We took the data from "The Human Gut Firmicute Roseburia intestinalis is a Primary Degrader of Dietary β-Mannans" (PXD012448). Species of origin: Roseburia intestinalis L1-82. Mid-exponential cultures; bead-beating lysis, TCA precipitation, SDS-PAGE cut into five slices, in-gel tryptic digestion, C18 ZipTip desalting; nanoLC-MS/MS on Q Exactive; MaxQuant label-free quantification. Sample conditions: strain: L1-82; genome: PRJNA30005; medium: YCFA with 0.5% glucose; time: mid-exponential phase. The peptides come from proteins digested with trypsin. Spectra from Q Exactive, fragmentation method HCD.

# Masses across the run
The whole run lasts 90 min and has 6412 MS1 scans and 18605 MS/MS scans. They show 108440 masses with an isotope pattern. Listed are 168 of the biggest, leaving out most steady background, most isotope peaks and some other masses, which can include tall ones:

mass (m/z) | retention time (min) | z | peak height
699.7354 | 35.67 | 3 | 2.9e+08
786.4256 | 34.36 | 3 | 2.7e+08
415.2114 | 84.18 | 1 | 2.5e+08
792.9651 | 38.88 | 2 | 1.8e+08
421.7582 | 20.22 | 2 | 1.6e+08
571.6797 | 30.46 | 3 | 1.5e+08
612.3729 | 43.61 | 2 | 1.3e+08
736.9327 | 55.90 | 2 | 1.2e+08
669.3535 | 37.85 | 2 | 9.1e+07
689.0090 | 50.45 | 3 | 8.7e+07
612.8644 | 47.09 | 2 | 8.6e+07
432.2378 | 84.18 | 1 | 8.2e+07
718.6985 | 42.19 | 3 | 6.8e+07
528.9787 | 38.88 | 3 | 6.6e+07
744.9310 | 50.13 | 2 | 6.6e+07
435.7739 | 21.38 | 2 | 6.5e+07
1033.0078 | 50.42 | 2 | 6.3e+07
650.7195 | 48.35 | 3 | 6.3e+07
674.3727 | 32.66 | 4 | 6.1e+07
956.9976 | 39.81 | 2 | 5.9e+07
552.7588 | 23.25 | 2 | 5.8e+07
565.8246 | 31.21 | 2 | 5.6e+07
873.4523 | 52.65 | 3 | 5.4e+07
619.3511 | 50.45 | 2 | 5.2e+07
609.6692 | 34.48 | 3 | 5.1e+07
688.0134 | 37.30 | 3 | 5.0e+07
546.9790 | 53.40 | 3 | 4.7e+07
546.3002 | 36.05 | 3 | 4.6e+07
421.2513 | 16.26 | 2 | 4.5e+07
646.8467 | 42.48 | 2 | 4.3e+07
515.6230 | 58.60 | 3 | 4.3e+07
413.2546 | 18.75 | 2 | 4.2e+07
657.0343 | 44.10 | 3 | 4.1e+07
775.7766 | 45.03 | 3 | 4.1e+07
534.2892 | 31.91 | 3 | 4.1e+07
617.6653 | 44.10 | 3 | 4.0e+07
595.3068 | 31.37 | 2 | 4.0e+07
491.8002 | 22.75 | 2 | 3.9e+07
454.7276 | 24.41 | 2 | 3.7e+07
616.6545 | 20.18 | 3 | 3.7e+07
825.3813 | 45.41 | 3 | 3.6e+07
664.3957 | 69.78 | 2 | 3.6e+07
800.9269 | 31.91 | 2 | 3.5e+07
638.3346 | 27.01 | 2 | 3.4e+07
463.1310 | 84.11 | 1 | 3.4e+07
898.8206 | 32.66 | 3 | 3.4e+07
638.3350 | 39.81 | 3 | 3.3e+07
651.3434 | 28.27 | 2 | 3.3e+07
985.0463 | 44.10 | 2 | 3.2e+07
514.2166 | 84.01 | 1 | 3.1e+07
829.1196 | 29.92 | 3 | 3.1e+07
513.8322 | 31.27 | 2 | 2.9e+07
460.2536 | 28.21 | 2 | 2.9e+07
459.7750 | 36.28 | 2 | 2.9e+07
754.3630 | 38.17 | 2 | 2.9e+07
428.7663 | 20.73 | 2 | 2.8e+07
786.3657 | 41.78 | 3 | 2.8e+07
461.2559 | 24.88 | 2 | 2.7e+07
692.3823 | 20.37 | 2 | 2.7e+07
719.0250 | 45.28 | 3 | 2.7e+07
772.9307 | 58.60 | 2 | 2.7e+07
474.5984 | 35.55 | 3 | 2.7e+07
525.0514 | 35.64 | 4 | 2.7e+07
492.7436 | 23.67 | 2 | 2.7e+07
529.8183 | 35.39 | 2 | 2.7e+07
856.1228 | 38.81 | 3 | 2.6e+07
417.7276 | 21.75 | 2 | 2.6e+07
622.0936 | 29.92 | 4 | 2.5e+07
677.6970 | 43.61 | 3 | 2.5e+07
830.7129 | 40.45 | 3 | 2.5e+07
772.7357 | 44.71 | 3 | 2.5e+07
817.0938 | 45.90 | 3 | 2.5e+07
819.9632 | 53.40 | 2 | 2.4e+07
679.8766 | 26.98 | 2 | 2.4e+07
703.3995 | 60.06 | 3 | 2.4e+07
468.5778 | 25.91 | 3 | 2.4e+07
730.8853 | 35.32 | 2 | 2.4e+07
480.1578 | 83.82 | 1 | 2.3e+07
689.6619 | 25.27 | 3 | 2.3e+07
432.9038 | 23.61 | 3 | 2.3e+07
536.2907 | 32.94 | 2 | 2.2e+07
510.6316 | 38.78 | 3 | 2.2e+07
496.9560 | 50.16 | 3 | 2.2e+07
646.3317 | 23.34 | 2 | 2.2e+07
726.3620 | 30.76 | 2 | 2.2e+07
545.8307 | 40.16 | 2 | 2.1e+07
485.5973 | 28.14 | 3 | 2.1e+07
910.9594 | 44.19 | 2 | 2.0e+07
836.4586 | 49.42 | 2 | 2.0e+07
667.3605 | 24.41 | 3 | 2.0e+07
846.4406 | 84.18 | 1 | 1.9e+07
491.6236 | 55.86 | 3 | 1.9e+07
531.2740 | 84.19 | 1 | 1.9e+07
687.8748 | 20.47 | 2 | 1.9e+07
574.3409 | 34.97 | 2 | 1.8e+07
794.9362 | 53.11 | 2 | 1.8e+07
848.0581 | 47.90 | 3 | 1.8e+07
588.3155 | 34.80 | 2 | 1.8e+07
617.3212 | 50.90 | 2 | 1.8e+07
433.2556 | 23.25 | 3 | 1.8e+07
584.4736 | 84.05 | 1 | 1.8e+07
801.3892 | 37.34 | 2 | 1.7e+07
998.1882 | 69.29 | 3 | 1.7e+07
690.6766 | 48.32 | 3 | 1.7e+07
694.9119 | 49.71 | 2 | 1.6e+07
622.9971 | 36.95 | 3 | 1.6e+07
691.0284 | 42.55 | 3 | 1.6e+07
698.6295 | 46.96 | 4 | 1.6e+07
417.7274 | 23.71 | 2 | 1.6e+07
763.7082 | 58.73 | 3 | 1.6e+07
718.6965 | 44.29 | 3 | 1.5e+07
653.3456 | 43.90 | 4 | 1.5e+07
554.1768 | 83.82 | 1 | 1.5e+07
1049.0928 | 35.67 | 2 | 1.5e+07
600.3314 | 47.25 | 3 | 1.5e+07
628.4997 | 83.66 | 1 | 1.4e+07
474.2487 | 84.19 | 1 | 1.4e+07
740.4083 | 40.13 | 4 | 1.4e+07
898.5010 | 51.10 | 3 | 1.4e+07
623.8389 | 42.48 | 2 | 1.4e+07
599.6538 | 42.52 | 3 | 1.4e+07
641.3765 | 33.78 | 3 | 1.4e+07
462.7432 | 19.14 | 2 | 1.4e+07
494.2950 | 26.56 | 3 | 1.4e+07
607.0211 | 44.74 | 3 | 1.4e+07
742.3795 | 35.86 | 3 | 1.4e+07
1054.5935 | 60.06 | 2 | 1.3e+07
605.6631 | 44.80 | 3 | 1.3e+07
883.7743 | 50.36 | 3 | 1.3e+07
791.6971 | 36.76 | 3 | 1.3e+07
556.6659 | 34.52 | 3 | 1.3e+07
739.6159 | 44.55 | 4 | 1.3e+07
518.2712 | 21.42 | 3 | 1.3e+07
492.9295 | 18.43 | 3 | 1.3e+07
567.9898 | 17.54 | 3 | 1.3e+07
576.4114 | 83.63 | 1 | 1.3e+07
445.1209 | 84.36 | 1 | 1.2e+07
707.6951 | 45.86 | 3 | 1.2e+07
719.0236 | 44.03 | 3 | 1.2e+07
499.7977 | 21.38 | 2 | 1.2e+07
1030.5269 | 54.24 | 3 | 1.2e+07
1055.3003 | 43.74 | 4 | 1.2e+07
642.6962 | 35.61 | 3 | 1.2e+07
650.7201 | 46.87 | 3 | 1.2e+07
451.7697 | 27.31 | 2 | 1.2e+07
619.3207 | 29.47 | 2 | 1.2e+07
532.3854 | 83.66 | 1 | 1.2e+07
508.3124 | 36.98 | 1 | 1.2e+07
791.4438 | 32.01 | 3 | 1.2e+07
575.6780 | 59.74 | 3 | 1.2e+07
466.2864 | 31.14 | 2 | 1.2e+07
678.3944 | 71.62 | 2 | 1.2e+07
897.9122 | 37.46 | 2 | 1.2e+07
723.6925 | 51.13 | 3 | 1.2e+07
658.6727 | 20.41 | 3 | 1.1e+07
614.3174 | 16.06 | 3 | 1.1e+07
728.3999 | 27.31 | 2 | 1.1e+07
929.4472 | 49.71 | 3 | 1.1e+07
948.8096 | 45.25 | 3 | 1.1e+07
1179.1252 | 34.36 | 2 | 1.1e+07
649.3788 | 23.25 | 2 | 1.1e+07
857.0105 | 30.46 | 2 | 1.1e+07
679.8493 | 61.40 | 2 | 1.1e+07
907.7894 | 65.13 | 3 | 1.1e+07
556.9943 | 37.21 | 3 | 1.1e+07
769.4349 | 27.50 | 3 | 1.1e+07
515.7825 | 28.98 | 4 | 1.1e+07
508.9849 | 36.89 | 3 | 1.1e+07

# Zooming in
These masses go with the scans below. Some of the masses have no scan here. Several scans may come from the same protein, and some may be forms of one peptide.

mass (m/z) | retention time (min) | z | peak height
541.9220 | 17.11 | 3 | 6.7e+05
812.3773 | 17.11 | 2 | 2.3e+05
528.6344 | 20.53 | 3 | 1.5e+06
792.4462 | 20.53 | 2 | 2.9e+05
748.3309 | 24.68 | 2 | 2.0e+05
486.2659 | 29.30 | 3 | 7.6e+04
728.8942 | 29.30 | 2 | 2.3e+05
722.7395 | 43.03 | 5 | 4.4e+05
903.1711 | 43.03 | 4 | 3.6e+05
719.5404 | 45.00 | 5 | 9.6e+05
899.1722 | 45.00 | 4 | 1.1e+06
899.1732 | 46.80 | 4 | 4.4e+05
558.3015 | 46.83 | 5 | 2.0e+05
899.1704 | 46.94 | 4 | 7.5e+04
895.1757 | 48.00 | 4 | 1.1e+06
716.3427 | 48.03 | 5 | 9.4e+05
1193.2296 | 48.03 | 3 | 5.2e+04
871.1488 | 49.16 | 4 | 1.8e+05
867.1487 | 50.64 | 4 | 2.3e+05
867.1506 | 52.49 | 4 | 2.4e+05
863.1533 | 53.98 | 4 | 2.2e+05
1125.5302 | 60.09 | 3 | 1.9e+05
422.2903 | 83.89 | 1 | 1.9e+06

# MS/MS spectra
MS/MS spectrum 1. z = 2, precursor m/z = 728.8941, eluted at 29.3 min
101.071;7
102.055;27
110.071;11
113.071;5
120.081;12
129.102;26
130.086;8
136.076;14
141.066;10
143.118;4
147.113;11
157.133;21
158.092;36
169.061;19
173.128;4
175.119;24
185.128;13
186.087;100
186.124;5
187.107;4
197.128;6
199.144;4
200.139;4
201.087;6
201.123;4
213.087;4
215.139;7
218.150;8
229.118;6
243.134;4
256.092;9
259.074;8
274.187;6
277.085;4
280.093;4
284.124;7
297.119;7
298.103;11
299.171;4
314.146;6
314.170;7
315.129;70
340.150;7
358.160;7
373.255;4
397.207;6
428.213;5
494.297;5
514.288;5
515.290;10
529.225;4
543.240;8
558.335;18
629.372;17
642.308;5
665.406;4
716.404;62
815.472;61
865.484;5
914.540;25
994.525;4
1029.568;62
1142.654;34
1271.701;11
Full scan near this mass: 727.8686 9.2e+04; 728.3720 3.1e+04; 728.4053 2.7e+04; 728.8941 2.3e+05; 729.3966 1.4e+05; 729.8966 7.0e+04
Peak assignments: y(1) +R = 175.119; y(2) +V = 274.187; y(3) +V = 373.255; y(5) +GQ = 558.335; y(6) +A = 629.372; y(7) +S = 716.404; y(8) +V = 815.472; y(9) +V = 914.540; y(10) +D = 1029.568; y(10) 2+ = 515.290; y(11) +I = 1142.654; y(12) +Q(+0.98) = 1271.701; b(2) +NA = 186.087; b(3) +Q(+0.98) = 315.129; b(4) +I = 428.213; b(5) +D = 543.240; b(6) +V = 642.308; b(2)-NH3 = 169.061; b(3)-H2O = 297.119; b(3)-NH3 = 298.103; a(2) = 158.092; internal VS = 187.107; internal VV = 199.144; internal AQ(+0.98) = 201.087; internal ID-CO = 201.123; internal Q(+0.98)I-CO = 215.139; internal ID = 229.118; internal Q(+0.98)I = 243.134; internal AQ(+0.98)I = 314.170; internal Q(+0.98)ID = 358.160; Imm-Q = 101.071
Top candidate: NAQ(+0.98)IDVVSAGQVVR (99%)

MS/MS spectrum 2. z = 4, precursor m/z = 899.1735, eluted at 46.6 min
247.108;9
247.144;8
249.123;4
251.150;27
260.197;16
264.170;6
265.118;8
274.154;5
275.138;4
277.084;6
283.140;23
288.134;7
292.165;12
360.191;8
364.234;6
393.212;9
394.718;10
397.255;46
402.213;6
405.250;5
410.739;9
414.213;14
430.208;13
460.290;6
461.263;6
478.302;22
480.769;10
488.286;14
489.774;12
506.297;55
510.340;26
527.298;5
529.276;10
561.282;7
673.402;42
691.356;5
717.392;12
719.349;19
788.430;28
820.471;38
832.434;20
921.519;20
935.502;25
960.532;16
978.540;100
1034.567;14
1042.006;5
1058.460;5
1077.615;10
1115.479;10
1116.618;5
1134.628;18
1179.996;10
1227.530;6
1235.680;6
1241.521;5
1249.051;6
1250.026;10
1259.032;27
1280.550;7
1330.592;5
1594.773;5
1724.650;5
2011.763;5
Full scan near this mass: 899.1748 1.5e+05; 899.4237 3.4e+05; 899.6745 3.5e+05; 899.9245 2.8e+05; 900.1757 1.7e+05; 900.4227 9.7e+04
Peak assignments: y(2) +IK = 260.197; y(3) +H = 397.255; y(4) +L = 510.340; y(5) +Y = 673.402; y(6) +F = 820.471; y(6) 2+ = 410.739; y(7) +T = 921.519; y(7) 2+ = 461.263; y(8) +G = 978.540; y(8) 2+ = 489.774; y(9) +V = 1077.615; y(10) +G = 1134.628; y(11) +T = 1235.680; y(14) +DDE = 1594.773; y(21) 2+ = 1280.550; b(2) +KY = 292.165; b(3) +T = 393.212; b(4) +I = 506.297; b(6) +PN = 717.392; b(7) +A = 788.430; b(7) 2+ = 394.718; b(8) +F = 935.502; b(9) +V = 1034.567; b(18) 2+ = 1115.479; b(19) 2+ +E = 1179.996; b(21) 2+ +TG = 1259.032; y(8)-H2O = 960.532; y(8)-H2O 2+ = 480.769; y(10)-H2O = 1116.618; b(2)-H2O = 274.154; b(2)-NH3 = 275.138; b(4)-H2O = 488.286; b(21)-H2O 2+ = 1250.026; a(2) = 264.170; a(4) = 478.302; internal YT-H2O = 247.108; internal FV = 247.144; internal TF = 249.123; internal LH = 251.150; internal YT = 265.118; internal M(+15.99)E = 277.084; internal PNA = 283.140; internal LHI = 364.234; internal YLH = 414.213; internal PNAF = 430.208; internal YLHI = 527.298; internal PNAFV = 529.276; internal FYLH = 561.282
Top candidate: KYTIPNAFVM(+15.99)EYEEHMDDETGVGTFYLHIK (50%); or KYTIPNAFVMEYEEHM(+15.99)DDETGVGTFYLHIK (50%)
Too few site-determining ions to place the modification firmly.

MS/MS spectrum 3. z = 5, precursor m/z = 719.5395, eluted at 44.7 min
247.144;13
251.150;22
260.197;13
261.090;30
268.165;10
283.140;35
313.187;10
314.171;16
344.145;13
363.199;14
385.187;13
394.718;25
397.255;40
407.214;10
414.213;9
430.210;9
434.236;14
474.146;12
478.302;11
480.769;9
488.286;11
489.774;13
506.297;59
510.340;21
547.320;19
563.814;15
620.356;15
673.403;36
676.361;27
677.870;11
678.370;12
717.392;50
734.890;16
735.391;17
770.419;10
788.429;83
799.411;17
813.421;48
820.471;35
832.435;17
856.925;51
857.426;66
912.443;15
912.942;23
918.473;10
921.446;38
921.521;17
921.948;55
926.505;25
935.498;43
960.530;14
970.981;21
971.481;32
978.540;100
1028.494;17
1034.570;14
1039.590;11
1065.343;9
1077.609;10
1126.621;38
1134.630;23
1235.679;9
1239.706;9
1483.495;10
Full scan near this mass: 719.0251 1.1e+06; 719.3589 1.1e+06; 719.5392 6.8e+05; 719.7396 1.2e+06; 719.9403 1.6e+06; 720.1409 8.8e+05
Peak assignments: y(2) +IK = 260.197; y(3) +H = 397.255; y(4) +L = 510.340; y(5) +Y = 673.403; y(6) +F = 820.471; y(7) +T = 921.521; y(8) +G = 978.540; y(8) 2+ = 489.774; y(9) +V = 1077.609; y(10) +G = 1134.630; y(11) +T = 1235.679; b(4) = 506.297; b(6) +PN = 717.392; b(7) +A = 788.429; b(7) 2+ = 394.718; b(8) +F = 935.498; b(9) +V = 1034.570; y(8)-H2O = 960.530; y(8)-H2O 2+ = 480.769; b(4)-H2O = 488.286; b(7)-H2O = 770.419; b(8)-NH3 = 918.473; a(4) = 478.302; internal FV = 247.144; internal LH = 251.150; internal PNA = 283.140; internal YLH = 414.213; internal PNAF = 430.210
Top candidate: KYTIPNAFVM(+15.99)EYEEHMDDETGVGTFYLHIK (55%); or KYTIPNAFVMEYEEHM(+15.99)DDETGVGTFYLHIK (45%)
Too few site-determining ions to place the modification firmly.

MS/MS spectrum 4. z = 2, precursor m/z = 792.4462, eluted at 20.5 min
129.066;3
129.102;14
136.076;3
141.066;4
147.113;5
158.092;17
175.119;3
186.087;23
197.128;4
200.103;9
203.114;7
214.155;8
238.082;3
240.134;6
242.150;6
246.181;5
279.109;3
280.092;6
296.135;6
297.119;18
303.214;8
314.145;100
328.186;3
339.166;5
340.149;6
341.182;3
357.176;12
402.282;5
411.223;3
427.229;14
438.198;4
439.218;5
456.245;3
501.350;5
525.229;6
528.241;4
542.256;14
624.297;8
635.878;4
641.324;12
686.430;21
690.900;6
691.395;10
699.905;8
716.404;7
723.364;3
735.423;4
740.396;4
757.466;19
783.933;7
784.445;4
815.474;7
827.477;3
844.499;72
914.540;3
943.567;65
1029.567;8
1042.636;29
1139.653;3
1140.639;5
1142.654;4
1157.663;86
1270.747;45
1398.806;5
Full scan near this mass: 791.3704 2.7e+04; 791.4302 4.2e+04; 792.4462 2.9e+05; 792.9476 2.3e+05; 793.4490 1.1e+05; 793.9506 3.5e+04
Peak assignments: y(1) +K = 147.113; y(2) +R = 303.214; y(3) +V = 402.282; y(4) +V = 501.350; y(6) +GQ = 686.430; y(7) +A = 757.466; y(8) +S = 844.499; y(9) +V = 943.567; y(10) +V = 1042.636; y(11) +D = 1157.663; y(12) +I = 1270.747; y(12) 2+ = 635.878; y(13) +Q = 1398.806; y(13) 2+ = 699.905; y(14) 2+ +A = 735.423; b(2) +NA = 186.087; b(3) +Q = 314.145; b(4) +I = 427.229; b(5) +D = 542.256; b(6) +V = 641.324; b(7) +V = 740.396; y(1)-H2O = 129.102; y(8)-NH3 = 827.477; y(11)-H2O = 1139.653; y(11)-NH3 = 1140.639; y(13)-H2O 2+ = 690.900; y(13)-NH3 2+ = 691.395; b(3)-H2O = 296.135; b(3)-NH3 = 297.119; b(5)-NH3 = 525.229; b(6)-NH3 = 624.297; b(7)-NH3 = 723.364; a(2) = 158.092; prec-NH3 2+ = 783.933; internal AG = 129.066; internal AQ = 200.103; internal QI-CO = 214.155; internal QI = 242.150; internal IDV = 328.186; internal QID = 357.176; internal QIDV = 456.245
Top candidate: NAQIDVVSAGQVVRK (99%)

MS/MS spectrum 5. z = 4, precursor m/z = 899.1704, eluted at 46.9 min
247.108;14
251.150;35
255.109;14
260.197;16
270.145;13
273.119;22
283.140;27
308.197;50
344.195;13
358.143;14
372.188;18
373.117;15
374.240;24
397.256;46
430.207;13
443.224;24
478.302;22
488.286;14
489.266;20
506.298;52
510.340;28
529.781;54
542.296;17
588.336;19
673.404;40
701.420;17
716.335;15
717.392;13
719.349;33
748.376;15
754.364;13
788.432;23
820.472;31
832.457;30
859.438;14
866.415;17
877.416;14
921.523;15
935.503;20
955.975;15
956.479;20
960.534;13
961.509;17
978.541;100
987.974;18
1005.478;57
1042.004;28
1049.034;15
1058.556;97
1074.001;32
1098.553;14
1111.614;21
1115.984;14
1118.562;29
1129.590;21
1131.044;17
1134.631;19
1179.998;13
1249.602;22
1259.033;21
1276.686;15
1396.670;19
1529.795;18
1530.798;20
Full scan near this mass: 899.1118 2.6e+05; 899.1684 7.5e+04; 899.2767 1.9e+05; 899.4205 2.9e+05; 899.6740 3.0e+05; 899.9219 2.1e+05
Peak assignments: y(2) +IK = 260.197; y(3) +H = 397.256; y(4) +L = 510.340; y(5) +Y = 673.404; y(6) +F = 820.472; y(7) +T = 921.523; y(8) +G = 978.541; y(10) +GV = 1134.631; b(4) = 506.298; b(6) +PN = 717.392; b(7) +A = 788.432; b(8) +F = 935.503; b(19) 2+ = 1179.998; b(21) 2+ +TG = 1259.033; y(8)-H2O = 960.534; y(8)-NH3 = 961.509; b(4)-H2O = 488.286; b(4)-NH3 = 489.266; a(4) = 478.302; internal PNA = 283.140; internal PNAF = 430.207
Top candidate: KYTIPNAFVM(+15.99)EYEEHMDDETGVGTFYLHIK (65%); or KYTIPNAFVMEYEEHM(+15.99)DDETGVGTFYLHIK (35%)
Too few site-determining ions to place the modification firmly.

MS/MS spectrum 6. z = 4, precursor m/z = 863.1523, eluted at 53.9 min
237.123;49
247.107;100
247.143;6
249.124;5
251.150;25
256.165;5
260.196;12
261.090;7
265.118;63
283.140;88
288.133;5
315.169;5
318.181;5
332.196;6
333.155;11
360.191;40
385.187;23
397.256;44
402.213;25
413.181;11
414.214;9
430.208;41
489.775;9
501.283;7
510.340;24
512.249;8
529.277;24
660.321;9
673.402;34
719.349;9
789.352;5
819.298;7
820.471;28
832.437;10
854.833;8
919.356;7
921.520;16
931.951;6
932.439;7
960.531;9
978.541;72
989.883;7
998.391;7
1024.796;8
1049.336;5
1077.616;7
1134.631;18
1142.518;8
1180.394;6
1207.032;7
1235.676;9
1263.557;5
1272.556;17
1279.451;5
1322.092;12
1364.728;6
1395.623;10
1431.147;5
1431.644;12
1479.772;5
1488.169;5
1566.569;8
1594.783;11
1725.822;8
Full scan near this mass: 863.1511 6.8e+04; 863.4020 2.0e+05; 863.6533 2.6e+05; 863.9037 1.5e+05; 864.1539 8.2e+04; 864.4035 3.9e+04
Peak assignments: y(2) +IK = 260.196; y(3) +H = 397.256; y(4) +L = 510.340; y(5) +Y = 673.402; y(6) +F = 820.471; y(7) +T = 921.520; y(8) +G = 978.541; y(8) 2+ = 489.775; y(9) +V = 1077.616; y(10) +G = 1134.631; y(11) +T = 1235.676; y(12) +E = 1364.728; y(14) +DD = 1594.783; y(15) +M = 1725.822; y(16) 2+ +H = 931.951; y(19) 2+ +YEE = 1142.518; y(20) 2+ +E = 1207.032; y(21) 2+ +M = 1272.556; y(22) 2+ +V = 1322.092; y(23) 2+ +F = 1395.623; y(24) 2+ +A = 1431.147; y(25) 2+ +N = 1488.169; y(26) 3+ +P = 1024.796; b(2) +YT = 265.118; y(8)-H2O = 960.531; y(21)-H2O 2+ = 1263.557; b(2)-H2O = 247.107; b(3)-H2O = 360.191; a(2) = 237.123; internal FV = 247.143; internal TF = 249.124; internal LH = 251.150; internal ME = 261.090; internal PNA = 283.140; internal AFV = 318.181; internal NAF = 333.155; internal YLH = 414.214; internal PNAF = 430.208; internal PNAFV = 529.277; internal PNAFVM = 660.321; y(24) 2+ isotope = 1431.644
Top candidate: YTIPNAFVMEYEEHMDDETGVGTFYLHIK (99%)

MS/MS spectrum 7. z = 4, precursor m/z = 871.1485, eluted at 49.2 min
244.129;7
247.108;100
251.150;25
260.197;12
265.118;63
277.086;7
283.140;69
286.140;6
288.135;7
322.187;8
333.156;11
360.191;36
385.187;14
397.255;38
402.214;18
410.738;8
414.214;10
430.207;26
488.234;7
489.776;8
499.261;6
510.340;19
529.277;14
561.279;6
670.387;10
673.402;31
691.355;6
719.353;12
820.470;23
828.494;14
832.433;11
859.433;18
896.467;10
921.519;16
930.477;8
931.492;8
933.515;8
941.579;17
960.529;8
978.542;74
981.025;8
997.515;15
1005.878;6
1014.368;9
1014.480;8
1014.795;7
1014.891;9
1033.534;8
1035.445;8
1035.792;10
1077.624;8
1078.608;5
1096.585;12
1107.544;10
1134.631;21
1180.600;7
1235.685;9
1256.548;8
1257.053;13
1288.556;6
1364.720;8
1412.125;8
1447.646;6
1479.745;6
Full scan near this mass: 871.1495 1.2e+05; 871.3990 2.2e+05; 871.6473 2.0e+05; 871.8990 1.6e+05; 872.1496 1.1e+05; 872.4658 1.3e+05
Relative to scan 6, the neutral mass is about 31.98 Da heavier. The peaks in common include scan 6's y(5), y(6), y(7), y(8), y(8) 2+, y(10), y(11) and y(12). Moved by the same mass, divided by the ion's charge: scan 6's y(21) 2+ to 1288.556.
Peak assignments: y(2) +IK = 260.197; y(3) +H = 397.255; y(4) +L = 510.340; y(5) +Y = 673.402; y(6) +F = 820.470; y(6) 2+ = 410.738; y(7) +T = 921.519; y(8) +G = 978.542; y(8) 2+ = 489.776; y(10) +GV = 1134.631; y(11) +T = 1235.685; y(12) +E = 1364.720; y(13) +D = 1479.745; y(21) 2+ = 1288.556; b(2) +YT = 265.118; y(8)-H2O = 960.529; y(21)-CH4SO 2+ = 1256.548; b(2)-H2O = 247.108; b(3)-H2O = 360.191; internal LH = 251.150; internal M(+15.99)E = 277.086; internal PNA = 283.140; internal NAF = 333.156; internal YLH = 414.214; internal PNAF = 430.207; internal PNAFV = 529.277; internal FYLH = 561.279; y(21)-CH4SO 2+ isotope = 1257.053
Top candidate: YTIPNAFVM(+15.99)EYEEHM(+15.99)DDETGVGTFYLHIK (99%)

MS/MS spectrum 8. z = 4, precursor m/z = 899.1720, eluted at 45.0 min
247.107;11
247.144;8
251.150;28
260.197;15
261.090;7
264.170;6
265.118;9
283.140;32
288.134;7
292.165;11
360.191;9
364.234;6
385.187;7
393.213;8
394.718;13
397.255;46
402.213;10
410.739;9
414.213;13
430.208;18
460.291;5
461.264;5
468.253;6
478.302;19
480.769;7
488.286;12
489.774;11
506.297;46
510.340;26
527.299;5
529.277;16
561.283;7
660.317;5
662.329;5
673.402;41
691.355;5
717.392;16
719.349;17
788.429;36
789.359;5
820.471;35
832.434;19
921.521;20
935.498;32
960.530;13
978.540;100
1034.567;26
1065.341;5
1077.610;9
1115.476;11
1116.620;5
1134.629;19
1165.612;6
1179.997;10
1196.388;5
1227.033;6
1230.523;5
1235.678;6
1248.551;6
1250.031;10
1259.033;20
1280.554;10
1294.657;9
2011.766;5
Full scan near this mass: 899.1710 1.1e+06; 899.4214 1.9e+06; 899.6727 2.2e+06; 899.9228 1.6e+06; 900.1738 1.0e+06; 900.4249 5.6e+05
Against scan 7, the neutral mass is about 112.09 Da heavier. The peaks in common include that scan's y(5), y(6), y(6) 2+, y(7), y(8), y(8) 2+, y(10) and y(11).
Peak assignments: y(2) +IK = 260.197; y(3) +H = 397.255; y(4) +L = 510.340; y(5) +Y = 673.402; y(6) +F = 820.471; y(6) 2+ = 410.739; y(7) +T = 921.521; y(7) 2+ = 461.264; y(8) +G = 978.540; y(8) 2+ = 489.774; y(9) +V = 1077.610; y(10) +G = 1134.629; y(11) +T = 1235.678; y(21) 2+ = 1280.554; b(2) +KY = 292.165; b(3) +T = 393.213; b(4) +I = 506.297; b(6) +PN = 717.392; b(7) +A = 788.429; b(7) 2+ = 394.718; b(8) +F = 935.498; b(8) 2+ = 468.253; b(9) +V = 1034.567; b(10) +M = 1165.612; b(11) +E = 1294.657; b(18) 2+ = 1115.476; b(19) 2+ +E = 1179.997; b(20) 2+ +T = 1230.523; b(21) 2+ +G = 1259.033; y(8)-H2O = 960.530; y(8)-H2O 2+ = 480.769; y(10)-H2O = 1116.620; y(21)-CH4SO 2+ = 1248.551; b(4)-H2O = 488.286; b(21)-H2O 2+ = 1250.031; a(2) = 264.170; a(4) = 478.302; internal YT-H2O = 247.107; internal FV = 247.144; internal LH = 251.150; internal ME = 261.090; internal YT = 265.118; internal PNA = 283.140; internal LHI = 364.234; internal YLH = 414.213; internal PNAF = 430.208; internal YLHI = 527.299; internal PNAFV = 529.277; internal FYLH = 561.283; internal PNAFVM = 660.317
Top candidate: KYTIPNAFVMEYEEHM(+15.99)DDETGVGTFYLHIK (98%)

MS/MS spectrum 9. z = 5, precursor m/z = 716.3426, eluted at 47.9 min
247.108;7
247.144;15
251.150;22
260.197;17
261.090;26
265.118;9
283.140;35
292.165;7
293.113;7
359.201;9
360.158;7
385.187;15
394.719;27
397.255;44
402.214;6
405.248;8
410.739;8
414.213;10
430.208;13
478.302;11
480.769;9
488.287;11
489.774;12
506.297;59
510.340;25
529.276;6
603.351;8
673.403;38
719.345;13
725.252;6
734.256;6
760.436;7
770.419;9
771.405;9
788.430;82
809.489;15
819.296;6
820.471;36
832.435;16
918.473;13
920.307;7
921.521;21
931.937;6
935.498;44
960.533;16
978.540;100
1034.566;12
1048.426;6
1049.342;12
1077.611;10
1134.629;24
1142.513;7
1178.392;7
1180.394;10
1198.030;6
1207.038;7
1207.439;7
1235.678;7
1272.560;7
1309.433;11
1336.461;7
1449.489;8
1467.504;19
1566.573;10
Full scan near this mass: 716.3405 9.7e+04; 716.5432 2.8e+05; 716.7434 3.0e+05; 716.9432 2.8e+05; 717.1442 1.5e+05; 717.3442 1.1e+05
Against scan 8, this peptide measures about 15.98 Da lighter. Recurring here: that scan's y(6), y(6) 2+, y(7), y(8), y(8) 2+, y(9), y(10) and y(11). Moved by the same mass, divided by the ion's charge: that scan's y(21) 2+ to 1272.560.
Peak assignments: y(2) +IK = 260.197; y(3) +H = 397.255; y(4) +L = 510.340; y(5) +Y = 673.403; y(6) +F = 820.471; y(6) 2+ = 410.739; y(7) +T = 921.521; y(8) +G = 978.540; y(8) 2+ = 489.774; y(9) +V = 1077.611; y(10) +G = 1134.629; y(11) +T = 1235.678; y(16) 2+ = 931.937; y(19) 2+ +YEE = 1142.513; y(20) 2+ +E = 1207.038; y(21) 2+ +M = 1272.560; b(2) +KY = 292.165; b(4) +TI = 506.297; b(5) +P = 603.351; b(6) 2+ +N = 359.201; b(7) +A = 788.430; b(7) 2+ = 394.719; b(8) +F = 935.498; b(9) +V = 1034.566; y(8)-H2O = 960.533; y(8)-H2O 2+ = 480.769; y(20)-H2O 2+ = 1198.030; b(4)-H2O = 488.287; b(7)-H2O = 770.419; b(7)-NH3 = 771.405; b(8)-NH3 = 918.473; a(4) = 478.302; a(7) = 760.436; internal YT-H2O = 247.108; internal FV = 247.144; internal LH = 251.150; internal ME = 261.090; internal YT = 265.118; internal PNA = 283.140; internal EY = 293.113; internal VME = 360.158; internal YLH = 414.213; internal PNAF = 430.208; internal PNAFV = 529.276
Top candidate: KYTIPNAFVMEYEEHMDDETGVGTFYLHIK (99%)

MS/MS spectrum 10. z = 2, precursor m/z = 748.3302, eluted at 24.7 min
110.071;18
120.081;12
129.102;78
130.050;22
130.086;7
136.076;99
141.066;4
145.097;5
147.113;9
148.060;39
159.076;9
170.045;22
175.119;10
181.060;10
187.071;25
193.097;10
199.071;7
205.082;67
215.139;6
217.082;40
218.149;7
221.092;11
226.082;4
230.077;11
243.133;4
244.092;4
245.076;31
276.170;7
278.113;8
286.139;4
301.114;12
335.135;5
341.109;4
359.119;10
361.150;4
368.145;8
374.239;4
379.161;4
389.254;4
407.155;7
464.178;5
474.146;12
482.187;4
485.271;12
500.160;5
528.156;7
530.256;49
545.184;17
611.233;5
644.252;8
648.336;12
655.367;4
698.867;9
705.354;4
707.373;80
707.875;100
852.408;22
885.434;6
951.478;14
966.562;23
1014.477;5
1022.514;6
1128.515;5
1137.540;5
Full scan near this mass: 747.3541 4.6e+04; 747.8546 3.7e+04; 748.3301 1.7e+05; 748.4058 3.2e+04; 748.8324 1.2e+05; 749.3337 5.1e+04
Peak assignments: y(1) +E = 148.060; y(2) +G = 205.082; y(3) +Y = 368.145; y(5) +GG = 482.187; y(6) +E = 611.233; y(8) +KI = 852.408; y(9) +V = 951.478; y(10) +A = 1022.514; y(11) +D = 1137.540; b(2) +DE = 245.076; b(3) +N = 359.119; b(4) +D = 474.146; b(5) +A = 545.184; b(6) +V = 644.252; b(8) +KI = 885.434; b(9) +E = 1014.477; b(11) +GG = 1128.515; y(1)-H2O = 130.050; y(2)-H2O = 187.071; y(4)-H2O = 407.155; y(5)-H2O = 464.178; b(3)-H2O = 341.109; b(5)-NH3 = 528.156; a(2) = 217.082; internal GY-CO = 193.097; internal IE-CO = 215.139; internal GY = 221.092; internal EN-H2O = 226.082; internal ND = 230.077; internal IE = 243.133; internal EN = 244.092; internal GGY = 278.113; internal DAV = 286.139; internal NDA = 301.114; internal GGYG = 335.135; Imm-Y = 136.076
Top candidate: DENDAVKIEGGYGE (99%)

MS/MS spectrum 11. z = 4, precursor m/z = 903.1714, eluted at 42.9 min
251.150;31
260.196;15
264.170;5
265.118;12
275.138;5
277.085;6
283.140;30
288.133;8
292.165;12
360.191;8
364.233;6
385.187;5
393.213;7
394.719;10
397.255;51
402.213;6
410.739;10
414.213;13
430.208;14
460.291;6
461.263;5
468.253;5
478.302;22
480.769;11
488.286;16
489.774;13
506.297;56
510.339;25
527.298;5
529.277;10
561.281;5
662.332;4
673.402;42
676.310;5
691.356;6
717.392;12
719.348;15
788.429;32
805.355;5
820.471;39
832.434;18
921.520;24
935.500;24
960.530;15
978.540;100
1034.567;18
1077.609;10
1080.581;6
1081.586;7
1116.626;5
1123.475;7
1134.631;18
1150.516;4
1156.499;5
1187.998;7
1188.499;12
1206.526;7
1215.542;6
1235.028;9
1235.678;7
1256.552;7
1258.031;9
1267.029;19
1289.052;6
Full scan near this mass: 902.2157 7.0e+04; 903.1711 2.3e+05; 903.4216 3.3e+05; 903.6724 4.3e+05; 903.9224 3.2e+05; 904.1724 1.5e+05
Against scan 8, the neutral mass is about 16.00 Da heavier. Recurring here: scan 8's y(6) 2+, y(7), y(7) 2+, y(8), y(8) 2+, y(9), y(10) and y(11). Moved by the same mass, divided by the ion's charge: that scan's b(18) 2+ to 1123.475, b(19) 2+ to 1187.998, b(21) 2+ to 1267.029.
Peak assignments: y(2) +IK = 260.196; y(3) +H = 397.255; y(4) +L = 510.339; y(5) +Y = 673.402; y(6) +F = 820.471; y(6) 2+ = 410.739; y(7) +T = 921.520; y(7) 2+ = 461.263; y(8) +G = 978.540; y(8) 2+ = 489.774; y(9) +V = 1077.609; y(10) +G = 1134.631; y(11) +T = 1235.678; y(19) 2+ = 1150.516; b(2) +KY = 292.165; b(3) +T = 393.213; b(4) +I = 506.297; b(6) +PN = 717.392; b(7) +A = 788.429; b(7) 2+ = 394.719; b(8) +F = 935.500; b(8) 2+ = 468.253; b(9) +V = 1034.567; b(18) 2+ = 1123.475; b(19) 2+ +E = 1187.998; b(21) 2+ +TG = 1267.029; y(8)-H2O = 960.530; y(8)-H2O 2+ = 480.769; y(10)-H2O = 1116.626; y(20)-NH3 2+ = 1206.526; b(2)-NH3 = 275.138; b(4)-H2O = 488.286; b(21)-H2O 2+ = 1258.031; a(2) = 264.170; a(4) = 478.302; internal LH = 251.150; internal YT = 265.118; internal M(+15.99)E = 277.085; internal PNA = 283.140; internal LHI = 364.233; internal YLH = 414.213; internal PNAF = 430.208; internal YLHI = 527.298; internal PNAFV = 529.277; internal FYLH = 561.281; internal PNAFVM(+15.99) = 676.310; b(19) 2+ isotope = 1188.499
Top candidate: KYTIPNAFVM(+15.99)EYEEHM(+15.99)DDETGVGTFYLHIK (99%)

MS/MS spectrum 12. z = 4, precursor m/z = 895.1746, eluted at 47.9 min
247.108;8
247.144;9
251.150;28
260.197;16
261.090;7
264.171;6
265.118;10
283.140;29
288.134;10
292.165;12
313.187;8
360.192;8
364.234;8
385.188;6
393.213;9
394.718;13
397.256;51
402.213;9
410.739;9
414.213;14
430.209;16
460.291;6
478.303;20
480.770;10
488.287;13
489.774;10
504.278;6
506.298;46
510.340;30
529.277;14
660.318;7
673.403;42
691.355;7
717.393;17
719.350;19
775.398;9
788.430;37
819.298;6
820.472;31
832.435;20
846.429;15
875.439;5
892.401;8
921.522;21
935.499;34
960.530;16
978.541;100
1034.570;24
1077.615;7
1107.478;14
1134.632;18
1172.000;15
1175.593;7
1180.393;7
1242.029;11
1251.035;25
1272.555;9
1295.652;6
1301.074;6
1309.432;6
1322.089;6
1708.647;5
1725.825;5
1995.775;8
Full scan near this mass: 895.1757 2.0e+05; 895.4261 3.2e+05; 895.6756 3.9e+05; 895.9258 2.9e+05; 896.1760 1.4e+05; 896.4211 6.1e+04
Same neutral mass as scan 9, in a different charge state and at about the same time. Shared peaks include that scan's y(6), y(6) 2+, y(7), y(8), y(8) 2+, y(9), y(10) and y(21) 2+.
Peak assignments: y(2) +IK = 260.197; y(3) +H = 397.256; y(4) +L = 510.340; y(5) +Y = 673.403; y(6) +F = 820.472; y(6) 2+ = 410.739; y(7) +T = 921.522; y(8) +G = 978.541; y(8) 2+ = 489.774; y(9) +V = 1077.615; y(10) +G = 1134.632; y(15) = 1725.825; y(21) 2+ = 1272.555; y(22) 2+ +V = 1322.089; b(2) +KY = 292.165; b(3) +T = 393.213; b(4) +I = 506.298; b(6) +PN = 717.393; b(7) +A = 788.430; b(7) 2+ = 394.718; b(8) +F = 935.499; b(9) +V = 1034.570; b(18) 2+ = 1107.478; b(19) 2+ +E = 1172.000; b(21) 2+ +TG = 1251.035; y(8)-H2O = 960.530; y(8)-H2O 2+ = 480.770; b(4)-H2O = 488.287; b(21)-H2O 2+ = 1242.029; a(2) = 264.171; a(4) = 478.303; internal YT-H2O = 247.108; internal FV = 247.144; internal LH = 251.150; internal ME = 261.090; internal YT = 265.118; internal PNA = 283.140; internal LHI = 364.234; internal YLH = 414.213; internal PNAF = 430.209; internal PNAFV = 529.277; internal PNAFVM = 660.318
Top candidate: KYTIPNAFVMEYEEHMDDETGVGTFYLHIK (99%)

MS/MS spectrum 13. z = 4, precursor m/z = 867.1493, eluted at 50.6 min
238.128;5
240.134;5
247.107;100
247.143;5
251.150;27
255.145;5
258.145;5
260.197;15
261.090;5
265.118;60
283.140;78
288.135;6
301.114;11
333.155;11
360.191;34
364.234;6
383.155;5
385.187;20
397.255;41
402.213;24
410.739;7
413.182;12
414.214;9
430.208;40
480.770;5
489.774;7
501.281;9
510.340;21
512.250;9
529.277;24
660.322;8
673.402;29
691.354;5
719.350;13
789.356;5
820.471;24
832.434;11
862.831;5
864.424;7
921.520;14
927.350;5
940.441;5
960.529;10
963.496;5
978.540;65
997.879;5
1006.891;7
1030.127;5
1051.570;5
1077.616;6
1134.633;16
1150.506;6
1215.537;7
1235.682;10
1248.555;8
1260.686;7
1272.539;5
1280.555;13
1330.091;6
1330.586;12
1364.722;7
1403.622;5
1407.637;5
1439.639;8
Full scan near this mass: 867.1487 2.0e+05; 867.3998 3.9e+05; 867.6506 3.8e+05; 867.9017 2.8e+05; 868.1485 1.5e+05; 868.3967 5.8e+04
Relative to scan 7, the neutral mass is about 16.00 Da lighter. Recurring here: that scan's y(6), y(6) 2+, y(7), y(8), y(8) 2+, y(10), y(11) and y(12). Shifted by that mass, divided by the ion's charge: that scan's y(21) 2+ to 1280.555.
Peak assignments: y(2) +IK = 260.197; y(3) +H = 397.255; y(4) +L = 510.340; y(5) +Y = 673.402; y(6) +F = 820.471; y(6) 2+ = 410.739; y(7) +T = 921.520; y(8) +G = 978.540; y(8) 2+ = 489.774; y(9) +V = 1077.616; y(10) +G = 1134.633; y(11) +T = 1235.682; y(12) +E = 1364.722; y(19) 2+ = 1150.506; y(21) 2+ +ME = 1280.555; y(22) 2+ +V = 1330.091; y(23) 2+ +F = 1403.622; y(26) 3+ +PNA = 1030.127; b(2) +YT = 265.118; y(8)-H2O = 960.529; y(8)-H2O 2+ = 480.770; y(21)-CH4SO 2+ = 1248.555; b(2)-H2O = 247.107; b(3)-H2O = 360.191; internal TGV-H2O = 240.134; internal FV = 247.143; internal LH = 251.150; internal TGV = 258.145; internal ME = 261.090; internal PNA = 283.140; internal NAF = 333.155; internal LHI = 364.234; internal YLH = 414.214; internal PNAF = 430.208; internal PNAFV = 529.277; internal PNAFVM = 660.322; y(22) 2+ isotope = 1330.586
Top candidate: YTIPNAFVMEYEEHM(+15.99)DDETGVGTFYLHIK (80%); or YTIPNAFVM(+15.99)EYEEHMDDETGVGTFYLHIK (15%)
Too few site-determining ions to place the modification firmly.

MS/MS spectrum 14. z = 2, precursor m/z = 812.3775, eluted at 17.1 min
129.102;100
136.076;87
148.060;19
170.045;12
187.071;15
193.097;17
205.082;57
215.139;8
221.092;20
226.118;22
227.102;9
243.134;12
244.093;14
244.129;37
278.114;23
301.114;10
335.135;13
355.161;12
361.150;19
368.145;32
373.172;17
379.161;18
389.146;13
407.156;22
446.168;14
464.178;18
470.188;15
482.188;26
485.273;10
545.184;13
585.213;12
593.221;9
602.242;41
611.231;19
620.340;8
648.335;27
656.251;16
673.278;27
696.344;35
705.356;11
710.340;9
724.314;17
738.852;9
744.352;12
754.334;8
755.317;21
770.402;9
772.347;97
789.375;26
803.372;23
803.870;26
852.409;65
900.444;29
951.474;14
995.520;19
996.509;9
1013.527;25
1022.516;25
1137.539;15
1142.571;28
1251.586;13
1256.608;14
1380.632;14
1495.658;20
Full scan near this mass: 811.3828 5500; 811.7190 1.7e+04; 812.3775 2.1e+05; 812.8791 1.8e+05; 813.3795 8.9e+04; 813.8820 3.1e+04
Against scan 10, the neutral mass is about 128.09 Da heavier. The peaks in common include scan 10's y(2), y(3), y(5), y(6), y(8), y(9), y(10) and y(11). Shifted by that mass: that scan's b(2) to 373.172 (b(3) here), b(4) to 602.242 (b(5) here), b(5) to 673.278 (b(6) here), b(6) to 772.347 (b(7) here), b(8) to 1013.527 (b(9) here).
Peak assignments: y(1) +E = 148.060; y(2) +G = 205.082; y(3) +Y = 368.145; y(5) +GG = 482.188; y(6) +E = 611.231; y(7) +I = 724.314; y(8) +K = 852.409; y(9) +V = 951.474; y(10) +A = 1022.516; y(11) +D = 1137.539; y(12) +N = 1251.586; y(13) +E = 1380.632; y(14) +D = 1495.658; b(2) +KD = 244.129; b(3) +E = 373.172; b(5) +ND = 602.242; b(6) +A = 673.278; b(7) +V = 772.347; b(8) +K = 900.444; b(9) +I = 1013.527; b(10) +E = 1142.571; b(12) +GG = 1256.608; b(13) 2+ +Y = 710.340; b(14) 2+ +G = 738.852; y(2)-H2O = 187.071; y(4)-H2O = 407.156; y(5)-H2O = 464.178; y(6)-H2O = 593.221; b(2)-H2O = 226.118; b(2)-NH3 = 227.102; b(3)-H2O = 355.161; b(4)-NH3 = 470.188; b(5)-NH3 = 585.213; b(6)-NH3 = 656.251; b(7)-H2O = 754.334; b(7)-NH3 = 755.317; b(9)-H2O = 995.520; a(7) = 744.352; prec-H2O 2+ = 803.372; prec-NH3 2+ = 803.870; internal GY-CO = 193.097; internal IE-CO = 215.139; internal GY = 221.092; internal IE = 243.134; internal EN = 244.093; internal GGY = 278.114; internal NDA = 301.114; internal GGYG = 335.135; Imm-Y = 136.076
Top candidate: KDENDAVKIEGGYGE (99%)

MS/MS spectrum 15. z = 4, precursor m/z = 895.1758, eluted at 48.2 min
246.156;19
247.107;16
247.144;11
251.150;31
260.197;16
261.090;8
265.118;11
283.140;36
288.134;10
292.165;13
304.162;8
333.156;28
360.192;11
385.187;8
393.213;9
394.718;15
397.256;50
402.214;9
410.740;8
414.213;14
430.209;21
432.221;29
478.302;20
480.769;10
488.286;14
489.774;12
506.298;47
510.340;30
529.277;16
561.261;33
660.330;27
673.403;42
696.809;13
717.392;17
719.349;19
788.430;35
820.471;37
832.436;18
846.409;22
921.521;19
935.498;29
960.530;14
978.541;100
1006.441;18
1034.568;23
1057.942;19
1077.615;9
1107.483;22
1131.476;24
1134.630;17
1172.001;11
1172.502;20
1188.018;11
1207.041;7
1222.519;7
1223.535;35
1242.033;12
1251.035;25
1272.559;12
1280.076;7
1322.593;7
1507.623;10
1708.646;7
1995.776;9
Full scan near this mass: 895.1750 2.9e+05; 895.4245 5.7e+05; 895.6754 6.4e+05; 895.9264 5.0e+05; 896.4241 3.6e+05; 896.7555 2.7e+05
The same neutral mass as scan 9, at another charge and at about the same time. Recurring here: scan 9's y(6) 2+, y(7), y(8), y(8) 2+, y(9), y(10), y(20) 2+ and y(21) 2+.
Peak assignments: y(2) +IK = 260.197; y(3) +H = 397.256; y(4) +L = 510.340; y(5) +Y = 673.403; y(6) +F = 820.471; y(6) 2+ = 410.740; y(7) +T = 921.521; y(8) +G = 978.541; y(8) 2+ = 489.774; y(9) +V = 1077.615; y(10) +G = 1134.630; y(20) 2+ = 1207.041; y(21) 2+ +M = 1272.559; b(2) +KY = 292.165; b(3) +T = 393.213; b(4) +I = 506.298; b(6) +PN = 717.392; b(7) +A = 788.430; b(7) 2+ = 394.718; b(8) +F = 935.498; b(9) +V = 1034.568; b(18) 2+ = 1107.483; b(19) 2+ +E = 1172.001; b(20) 2+ +T = 1222.519; b(21) 2+ +G = 1251.035; y(8)-H2O = 960.530; y(8)-H2O 2+ = 480.769; b(4)-H2O = 488.286; b(21)-H2O 2+ = 1242.033; a(4) = 478.302; internal YT-H2O = 247.107; internal FV = 247.144; internal LH = 251.150; internal ME = 261.090; internal YT = 265.118; internal PNA = 283.140; internal NAF = 333.156; internal YLH = 414.213; internal PNAF = 430.209; internal NAFV = 432.221; internal PNAFV = 529.277; b(19) 2+ isotope = 1172.502
Top candidate: KYTIPNAFVMEYEEHMDDETGVGTFYLHIK (99%)

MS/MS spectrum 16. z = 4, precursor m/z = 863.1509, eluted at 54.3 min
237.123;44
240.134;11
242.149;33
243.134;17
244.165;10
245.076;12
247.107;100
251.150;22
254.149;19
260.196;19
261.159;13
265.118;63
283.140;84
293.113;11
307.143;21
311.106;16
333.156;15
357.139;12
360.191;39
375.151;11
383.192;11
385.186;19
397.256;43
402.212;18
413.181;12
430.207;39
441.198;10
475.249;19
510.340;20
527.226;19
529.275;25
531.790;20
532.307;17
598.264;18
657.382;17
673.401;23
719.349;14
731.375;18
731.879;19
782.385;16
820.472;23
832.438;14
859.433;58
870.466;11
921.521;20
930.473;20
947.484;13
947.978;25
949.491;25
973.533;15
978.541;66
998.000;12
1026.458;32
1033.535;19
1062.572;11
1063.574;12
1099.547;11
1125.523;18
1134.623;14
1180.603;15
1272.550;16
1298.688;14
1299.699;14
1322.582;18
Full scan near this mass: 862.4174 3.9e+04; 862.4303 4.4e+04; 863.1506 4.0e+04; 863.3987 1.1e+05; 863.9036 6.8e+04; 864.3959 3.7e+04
Same precursor as scan 6 and at about the same time. The peaks in common include that scan's y(3), y(4), y(5), y(6), y(7), y(8), y(10) and y(21) 2+.
Peak assignments: y(2) +IK = 260.196; y(3) +H = 397.256; y(4) +L = 510.340; y(5) +Y = 673.401; y(6) +F = 820.472; y(7) +T = 921.521; y(8) +G = 978.541; y(10) +GV = 1134.623; y(21) 2+ = 1272.550; b(2) +YT = 265.118; b(4) +IP = 475.249; y(13)-H2O 2+ = 731.375; b(2)-H2O = 247.107; b(3)-H2O = 360.191; a(2) = 237.123; internal PNA = 283.140; internal NAF = 333.156; internal PNAF = 430.207; internal PNAFV = 529.275; y(13)-H2O 2+ isotope = 731.879
Top candidate: YTIPNAFVMEYEEHMDDETGVGTFYLHIK (90%)

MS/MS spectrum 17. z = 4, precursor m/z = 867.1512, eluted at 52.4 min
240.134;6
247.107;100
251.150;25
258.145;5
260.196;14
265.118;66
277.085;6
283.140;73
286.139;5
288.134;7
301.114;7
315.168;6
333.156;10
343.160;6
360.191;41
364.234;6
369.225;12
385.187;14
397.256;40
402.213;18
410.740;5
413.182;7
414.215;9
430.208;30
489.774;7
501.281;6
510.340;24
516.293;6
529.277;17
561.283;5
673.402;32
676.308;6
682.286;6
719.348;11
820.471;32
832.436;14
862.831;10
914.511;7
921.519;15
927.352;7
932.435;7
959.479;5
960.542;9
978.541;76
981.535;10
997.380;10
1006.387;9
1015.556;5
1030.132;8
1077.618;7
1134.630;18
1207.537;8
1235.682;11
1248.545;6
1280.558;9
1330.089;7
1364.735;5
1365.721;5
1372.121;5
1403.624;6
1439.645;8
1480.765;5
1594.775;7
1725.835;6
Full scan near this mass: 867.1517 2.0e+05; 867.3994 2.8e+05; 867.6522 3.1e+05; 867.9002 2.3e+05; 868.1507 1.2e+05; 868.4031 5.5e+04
Relative to scan 7, the neutral mass is about 15.99 Da lighter. The peaks in common include scan 7's y(5), y(6), y(6) 2+, y(7), y(8), y(8) 2+, y(10) and y(11). Moved by the same mass, divided by the ion's charge: scan 7's y(21) 2+ to 1280.558.
Peak assignments: y(2) +IK = 260.196; y(3) +H = 397.256; y(4) +L = 510.340; y(5) +Y = 673.402; y(6) +F = 820.471; y(6) 2+ = 410.740; y(7) +T = 921.519; y(8) +G = 978.541; y(8) 2+ = 489.774; y(9) +V = 1077.618; y(10) +G = 1134.630; y(11) +T = 1235.682; y(14) +DDE = 1594.775; y(21) 2+ = 1280.558; y(22) 2+ +V = 1330.089; y(23) 2+ +F = 1403.624; y(26) 3+ +PNA = 1030.132; b(2) +YT = 265.118; b(2)-H2O = 247.107; b(3)-H2O = 360.191; internal TGV-H2O = 240.134; internal LH = 251.150; internal TGV = 258.145; internal M(+15.99)E = 277.085; internal PNA = 283.140; internal TGVG = 315.168; internal NAF = 333.156; internal LHI = 364.234; internal YLH = 414.215; internal PNAF = 430.208; internal PNAFV = 529.277; internal FYLH = 561.283; internal PNAFVM(+15.99) = 676.308
Top candidate: YTIPNAFVM(+15.99)EYEEHMDDETGVGTFYLHIK (65%); or YTIPNAFVMEYEEHM(+15.99)DDETGVGTFYLHIK (30%)
Too few site-determining ions to place the modification firmly.

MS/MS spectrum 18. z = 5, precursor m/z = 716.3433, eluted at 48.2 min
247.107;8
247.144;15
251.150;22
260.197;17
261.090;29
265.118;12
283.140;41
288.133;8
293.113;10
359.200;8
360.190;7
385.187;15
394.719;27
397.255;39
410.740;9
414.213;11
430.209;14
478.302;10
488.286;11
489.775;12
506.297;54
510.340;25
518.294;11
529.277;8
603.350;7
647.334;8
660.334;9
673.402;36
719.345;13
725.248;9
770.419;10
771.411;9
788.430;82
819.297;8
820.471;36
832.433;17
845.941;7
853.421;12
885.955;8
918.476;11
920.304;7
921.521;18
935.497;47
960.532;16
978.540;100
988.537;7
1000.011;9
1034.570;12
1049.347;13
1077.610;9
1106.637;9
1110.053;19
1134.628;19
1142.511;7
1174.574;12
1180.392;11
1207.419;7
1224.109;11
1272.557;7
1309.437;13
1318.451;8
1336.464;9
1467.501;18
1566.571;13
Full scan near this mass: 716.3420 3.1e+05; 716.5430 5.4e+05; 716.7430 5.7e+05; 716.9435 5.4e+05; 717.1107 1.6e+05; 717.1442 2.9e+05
The same precursor as scan 9 and at about the same time. The peaks in common include scan 9's y(6) 2+, y(7), y(8), y(8) 2+, y(9), y(10), y(19) 2+ and y(21) 2+.
Peak assignments: y(2) +IK = 260.197; y(3) +H = 397.255; y(4) +L = 510.340; y(5) +Y = 673.402; y(6) +F = 820.471; y(6) 2+ = 410.740; y(7) +T = 921.521; y(8) +G = 978.540; y(8) 2+ = 489.775; y(9) +V = 1077.610; y(10) +G = 1134.628; y(19) 2+ = 1142.511; y(21) 2+ +ME = 1272.557; b(4) = 506.297; b(5) +P = 603.350; b(6) 2+ +N = 359.200; b(7) +A = 788.430; b(7) 2+ = 394.719; b(8) +F = 935.497; b(9) +V = 1034.570; y(8)-H2O = 960.532; b(4)-H2O = 488.286; b(7)-H2O = 770.419; b(8)-NH3 = 918.476; a(4) = 478.302; internal YT-H2O = 247.107; internal FV = 247.144; internal LH = 251.150; internal ME = 261.090; internal YT = 265.118; internal PNA = 283.140; internal EY = 293.113; internal YLH = 414.213; internal PNAF = 430.209; internal PNAFV = 529.277
Top candidate: KYTIPNAFVMEYEEHMDDETGVGTFYLHIK (99%)

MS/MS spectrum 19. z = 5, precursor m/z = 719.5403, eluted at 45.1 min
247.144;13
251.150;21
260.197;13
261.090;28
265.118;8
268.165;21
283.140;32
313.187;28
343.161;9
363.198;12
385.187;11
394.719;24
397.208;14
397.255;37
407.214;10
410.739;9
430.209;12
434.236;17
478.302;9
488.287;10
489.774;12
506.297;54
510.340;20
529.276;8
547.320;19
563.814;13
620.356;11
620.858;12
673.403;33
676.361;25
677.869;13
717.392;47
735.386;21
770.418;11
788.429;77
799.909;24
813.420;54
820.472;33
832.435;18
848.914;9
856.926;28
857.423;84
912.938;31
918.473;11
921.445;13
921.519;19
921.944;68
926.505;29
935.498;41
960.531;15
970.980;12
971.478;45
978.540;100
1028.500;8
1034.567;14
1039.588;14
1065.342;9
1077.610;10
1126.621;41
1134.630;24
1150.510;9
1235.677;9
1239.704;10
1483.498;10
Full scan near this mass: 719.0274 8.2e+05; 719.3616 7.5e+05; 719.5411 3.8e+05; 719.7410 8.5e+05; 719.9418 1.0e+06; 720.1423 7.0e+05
The same neutral mass as scan 8, in a different charge state and at about the same time. The peaks in common include that scan's y(6), y(6) 2+, y(7), y(8), y(8) 2+, y(9), y(10) and y(11).
Peak assignments: y(2) +IK = 260.197; y(3) +H = 397.255; y(4) +L = 510.340; y(5) +Y = 673.403; y(6) +F = 820.472; y(6) 2+ = 410.739; y(7) +T = 921.519; y(8) +G = 978.540; y(8) 2+ = 489.774; y(9) +V = 1077.610; y(10) +G = 1134.630; y(11) +T = 1235.677; y(19) 2+ = 1150.510; b(4) = 506.297; b(6) +PN = 717.392; b(7) +A = 788.429; b(7) 2+ = 394.719; b(8) +F = 935.498; b(9) +V = 1034.567; y(8)-H2O = 960.531; b(4)-H2O = 488.287; b(7)-H2O = 770.418; b(8)-NH3 = 918.473; a(4) = 478.302; internal FV = 247.144; internal LH = 251.150; internal ME = 261.090; internal YT = 265.118; internal PNA = 283.140; internal PNAF = 430.209; internal PNAFV = 529.276
Top candidate: KYTIPNAFVMEYEEHM(+15.99)DDETGVGTFYLHIK (80%); or KYTIPNAFVM(+15.99)EYEEHMDDETGVGTFYLHIK (20%)
Too few site-determining ions to place the modification firmly.

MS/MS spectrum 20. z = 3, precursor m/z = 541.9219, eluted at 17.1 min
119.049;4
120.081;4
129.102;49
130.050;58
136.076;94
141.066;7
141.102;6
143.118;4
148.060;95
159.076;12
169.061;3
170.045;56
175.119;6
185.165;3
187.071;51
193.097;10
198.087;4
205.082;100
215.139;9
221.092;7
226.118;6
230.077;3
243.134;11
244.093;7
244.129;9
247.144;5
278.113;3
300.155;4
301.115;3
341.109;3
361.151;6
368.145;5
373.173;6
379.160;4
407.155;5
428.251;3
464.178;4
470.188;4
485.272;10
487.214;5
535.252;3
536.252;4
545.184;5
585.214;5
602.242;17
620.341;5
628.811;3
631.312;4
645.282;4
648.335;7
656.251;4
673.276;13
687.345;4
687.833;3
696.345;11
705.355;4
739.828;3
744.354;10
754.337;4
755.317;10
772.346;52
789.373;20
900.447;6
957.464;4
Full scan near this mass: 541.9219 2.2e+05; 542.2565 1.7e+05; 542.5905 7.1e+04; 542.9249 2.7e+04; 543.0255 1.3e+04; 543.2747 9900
The same neutral mass as scan 14, in a different charge state and at about the same time. Shared peaks include that scan's b(3), b(5), b(6), b(7), b(8), y(1), y(2) and y(3).
Peak assignments: y(1) +E = 148.060; y(2) +G = 205.082; y(3) +Y = 368.145; b(2) +KD = 244.129; b(3) +E = 373.173; b(4) +N = 487.214; b(5) +D = 602.242; b(6) +A = 673.276; b(7) +V = 772.346; b(8) +K = 900.447; b(12) 2+ = 628.811; y(1)-H2O = 130.050; y(2)-H2O = 187.071; y(4)-H2O = 407.155; y(5)-H2O = 464.178; b(2)-H2O = 226.118; b(4)-NH3 = 470.188; b(5)-NH3 = 585.214; b(6)-NH3 = 656.251; b(7)-H2O = 754.337; b(7)-NH3 = 755.317; a(6) = 645.282; a(7) = 744.354; internal GY-CO = 193.097; internal IE-CO = 215.139; internal GY = 221.092; internal ND = 230.077; internal IE = 243.134; internal EN = 244.093; internal GGY = 278.113; internal IEG = 300.155; internal NDA = 301.115; internal KIEG = 428.251; Imm-Y = 136.076
Top candidate: KDENDAVKIEGGYGE (99%)

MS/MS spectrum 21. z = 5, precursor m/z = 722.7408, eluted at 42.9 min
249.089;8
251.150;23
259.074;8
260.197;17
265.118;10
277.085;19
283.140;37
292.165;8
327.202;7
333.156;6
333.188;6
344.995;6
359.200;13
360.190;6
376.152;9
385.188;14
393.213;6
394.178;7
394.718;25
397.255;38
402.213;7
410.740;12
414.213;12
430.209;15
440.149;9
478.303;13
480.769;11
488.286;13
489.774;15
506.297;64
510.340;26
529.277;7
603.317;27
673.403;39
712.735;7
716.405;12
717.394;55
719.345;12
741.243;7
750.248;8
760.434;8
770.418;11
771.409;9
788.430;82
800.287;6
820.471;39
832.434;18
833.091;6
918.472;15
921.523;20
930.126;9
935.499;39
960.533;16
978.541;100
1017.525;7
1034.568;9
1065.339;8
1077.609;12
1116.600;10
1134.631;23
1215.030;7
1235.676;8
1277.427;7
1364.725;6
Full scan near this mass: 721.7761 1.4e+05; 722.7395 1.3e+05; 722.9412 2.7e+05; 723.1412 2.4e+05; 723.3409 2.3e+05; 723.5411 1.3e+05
The same neutral mass as scan 11, at another charge and at about the same time. The peaks in common include scan 11's y(6), y(6) 2+, y(7), y(8), y(8) 2+, y(9), y(10) and y(11).
Peak assignments: y(2) +IK = 260.197; y(3) +H = 397.255; y(4) +L = 510.340; y(5) +Y = 673.403; y(6) +F = 820.471; y(6) 2+ = 410.740; y(7) +T = 921.523; y(8) +G = 978.541; y(8) 2+ = 489.774; y(9) +V = 1077.609; y(10) +G = 1134.631; y(11) +T = 1235.676; y(12) +E = 1364.725; y(20) 2+ = 1215.030; b(2) +KY = 292.165; b(3) +T = 393.213; b(4) +I = 506.297; b(6) +PN = 717.394; b(6) 2+ = 359.200; b(7) +A = 788.430; b(7) 2+ = 394.718; b(8) +F = 935.499; b(9) +V = 1034.568; y(8)-H2O = 960.533; y(8)-H2O 2+ = 480.769; b(4)-H2O = 488.286; b(7)-H2O = 770.418; b(7)-NH3 = 771.409; b(8)-NH3 = 918.472; a(4) = 478.303; a(7) = 760.434; internal M(+15.99)E-CO = 249.089; internal LH = 251.150; internal M(+15.99)E-H2O = 259.074; internal YT = 265.118; internal M(+15.99)E = 277.085; internal PNA = 283.140; internal NAF = 333.156; internal VM(+15.99)E = 376.152; internal FVM(+15.99) = 394.178; internal YLH = 414.213; internal PNAF = 430.209; internal M(+15.99)EY = 440.149; internal PNAFV = 529.277
Top candidate: KYTIPNAFVM(+15.99)EYEEHM(+15.99)DDETGVGTFYLHIK (99%)

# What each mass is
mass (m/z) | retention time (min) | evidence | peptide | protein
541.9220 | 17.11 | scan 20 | KDENDAVKIEGGYGE | Membrane-associated protease 1 (C7GEF0)
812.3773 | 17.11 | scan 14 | KDENDAVKIEGGYGE | Membrane-associated protease 1 (C7GEF0)
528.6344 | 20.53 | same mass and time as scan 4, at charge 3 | NAQIDVVSAGQVVRK | Membrane-associated protease 1 (C7GEF0)
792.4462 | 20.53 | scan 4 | NAQIDVVSAGQVVRK | Membrane-associated protease 1 (C7GEF0)
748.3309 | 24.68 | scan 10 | DENDAVKIEGGYGE | Membrane-associated protease 1 (C7GEF0)
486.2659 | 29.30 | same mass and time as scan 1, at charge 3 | NAQ(+0.98)IDVVSAGQVVR | Membrane-associated protease 1 (C7GEF0)
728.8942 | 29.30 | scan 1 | NAQ(+0.98)IDVVSAGQVVR | Membrane-associated protease 1 (C7GEF0)
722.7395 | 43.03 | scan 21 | KYTIPNAFVM(+15.99)EYEEHM(+15.99)DDETGVGTFYLHIK | Membrane-associated protease 1 (C7GEF0)
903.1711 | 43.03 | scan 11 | KYTIPNAFVM(+15.99)EYEEHM(+15.99)DDETGVGTFYLHIK | Membrane-associated protease 1 (C7GEF0)
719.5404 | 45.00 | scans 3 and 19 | KYTIPNAFVMEYEEHM(+15.99)DDETGVGTFYLHIK (site uncertain) | Membrane-associated protease 1 (C7GEF0)
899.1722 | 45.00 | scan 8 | KYTIPNAFVMEYEEHM(+15.99)DDETGVGTFYLHIK | Membrane-associated protease 1 (C7GEF0)
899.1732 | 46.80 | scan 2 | KYTIPNAFVM(+15.99)EYEEHMDDETGVGTFYLHIK (site uncertain) | Membrane-associated protease 1 (C7GEF0)
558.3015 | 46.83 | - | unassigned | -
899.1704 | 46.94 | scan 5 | KYTIPNAFVM(+15.99)EYEEHMDDETGVGTFYLHIK (site uncertain) | Membrane-associated protease 1 (C7GEF0)
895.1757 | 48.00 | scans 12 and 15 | KYTIPNAFVMEYEEHMDDETGVGTFYLHIK | Membrane-associated protease 1 (C7GEF0)
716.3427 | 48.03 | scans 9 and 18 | KYTIPNAFVMEYEEHMDDETGVGTFYLHIK | Membrane-associated protease 1 (C7GEF0)
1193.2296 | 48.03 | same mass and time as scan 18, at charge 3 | KYTIPNAFVMEYEEHMDDETGVGTFYLHIK | Membrane-associated protease 1 (C7GEF0)
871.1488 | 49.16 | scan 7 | YTIPNAFVM(+15.99)EYEEHM(+15.99)DDETGVGTFYLHIK | Membrane-associated protease 1 (C7GEF0)
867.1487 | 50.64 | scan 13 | YTIPNAFVMEYEEHM(+15.99)DDETGVGTFYLHIK (site uncertain) | Membrane-associated protease 1 (C7GEF0)
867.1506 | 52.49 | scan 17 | YTIPNAFVM(+15.99)EYEEHMDDETGVGTFYLHIK (site uncertain) | Membrane-associated protease 1 (C7GEF0)
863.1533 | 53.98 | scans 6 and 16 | YTIPNAFVMEYEEHMDDETGVGTFYLHIK | Membrane-associated protease 1 (C7GEF0)
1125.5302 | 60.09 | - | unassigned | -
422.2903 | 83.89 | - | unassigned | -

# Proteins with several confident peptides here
- Scans 1, 2, 3, 4, 5, 6, 7, 8, 9, 10, 11, 12, 13, 14, 15, 16, 17, 18, 19, 20 and 21: 6 peptides of Membrane-associated protease 1 (RIL182_02786, C7GEF0). These scans cover residues 82-125 and 128-142 of its 142 residues.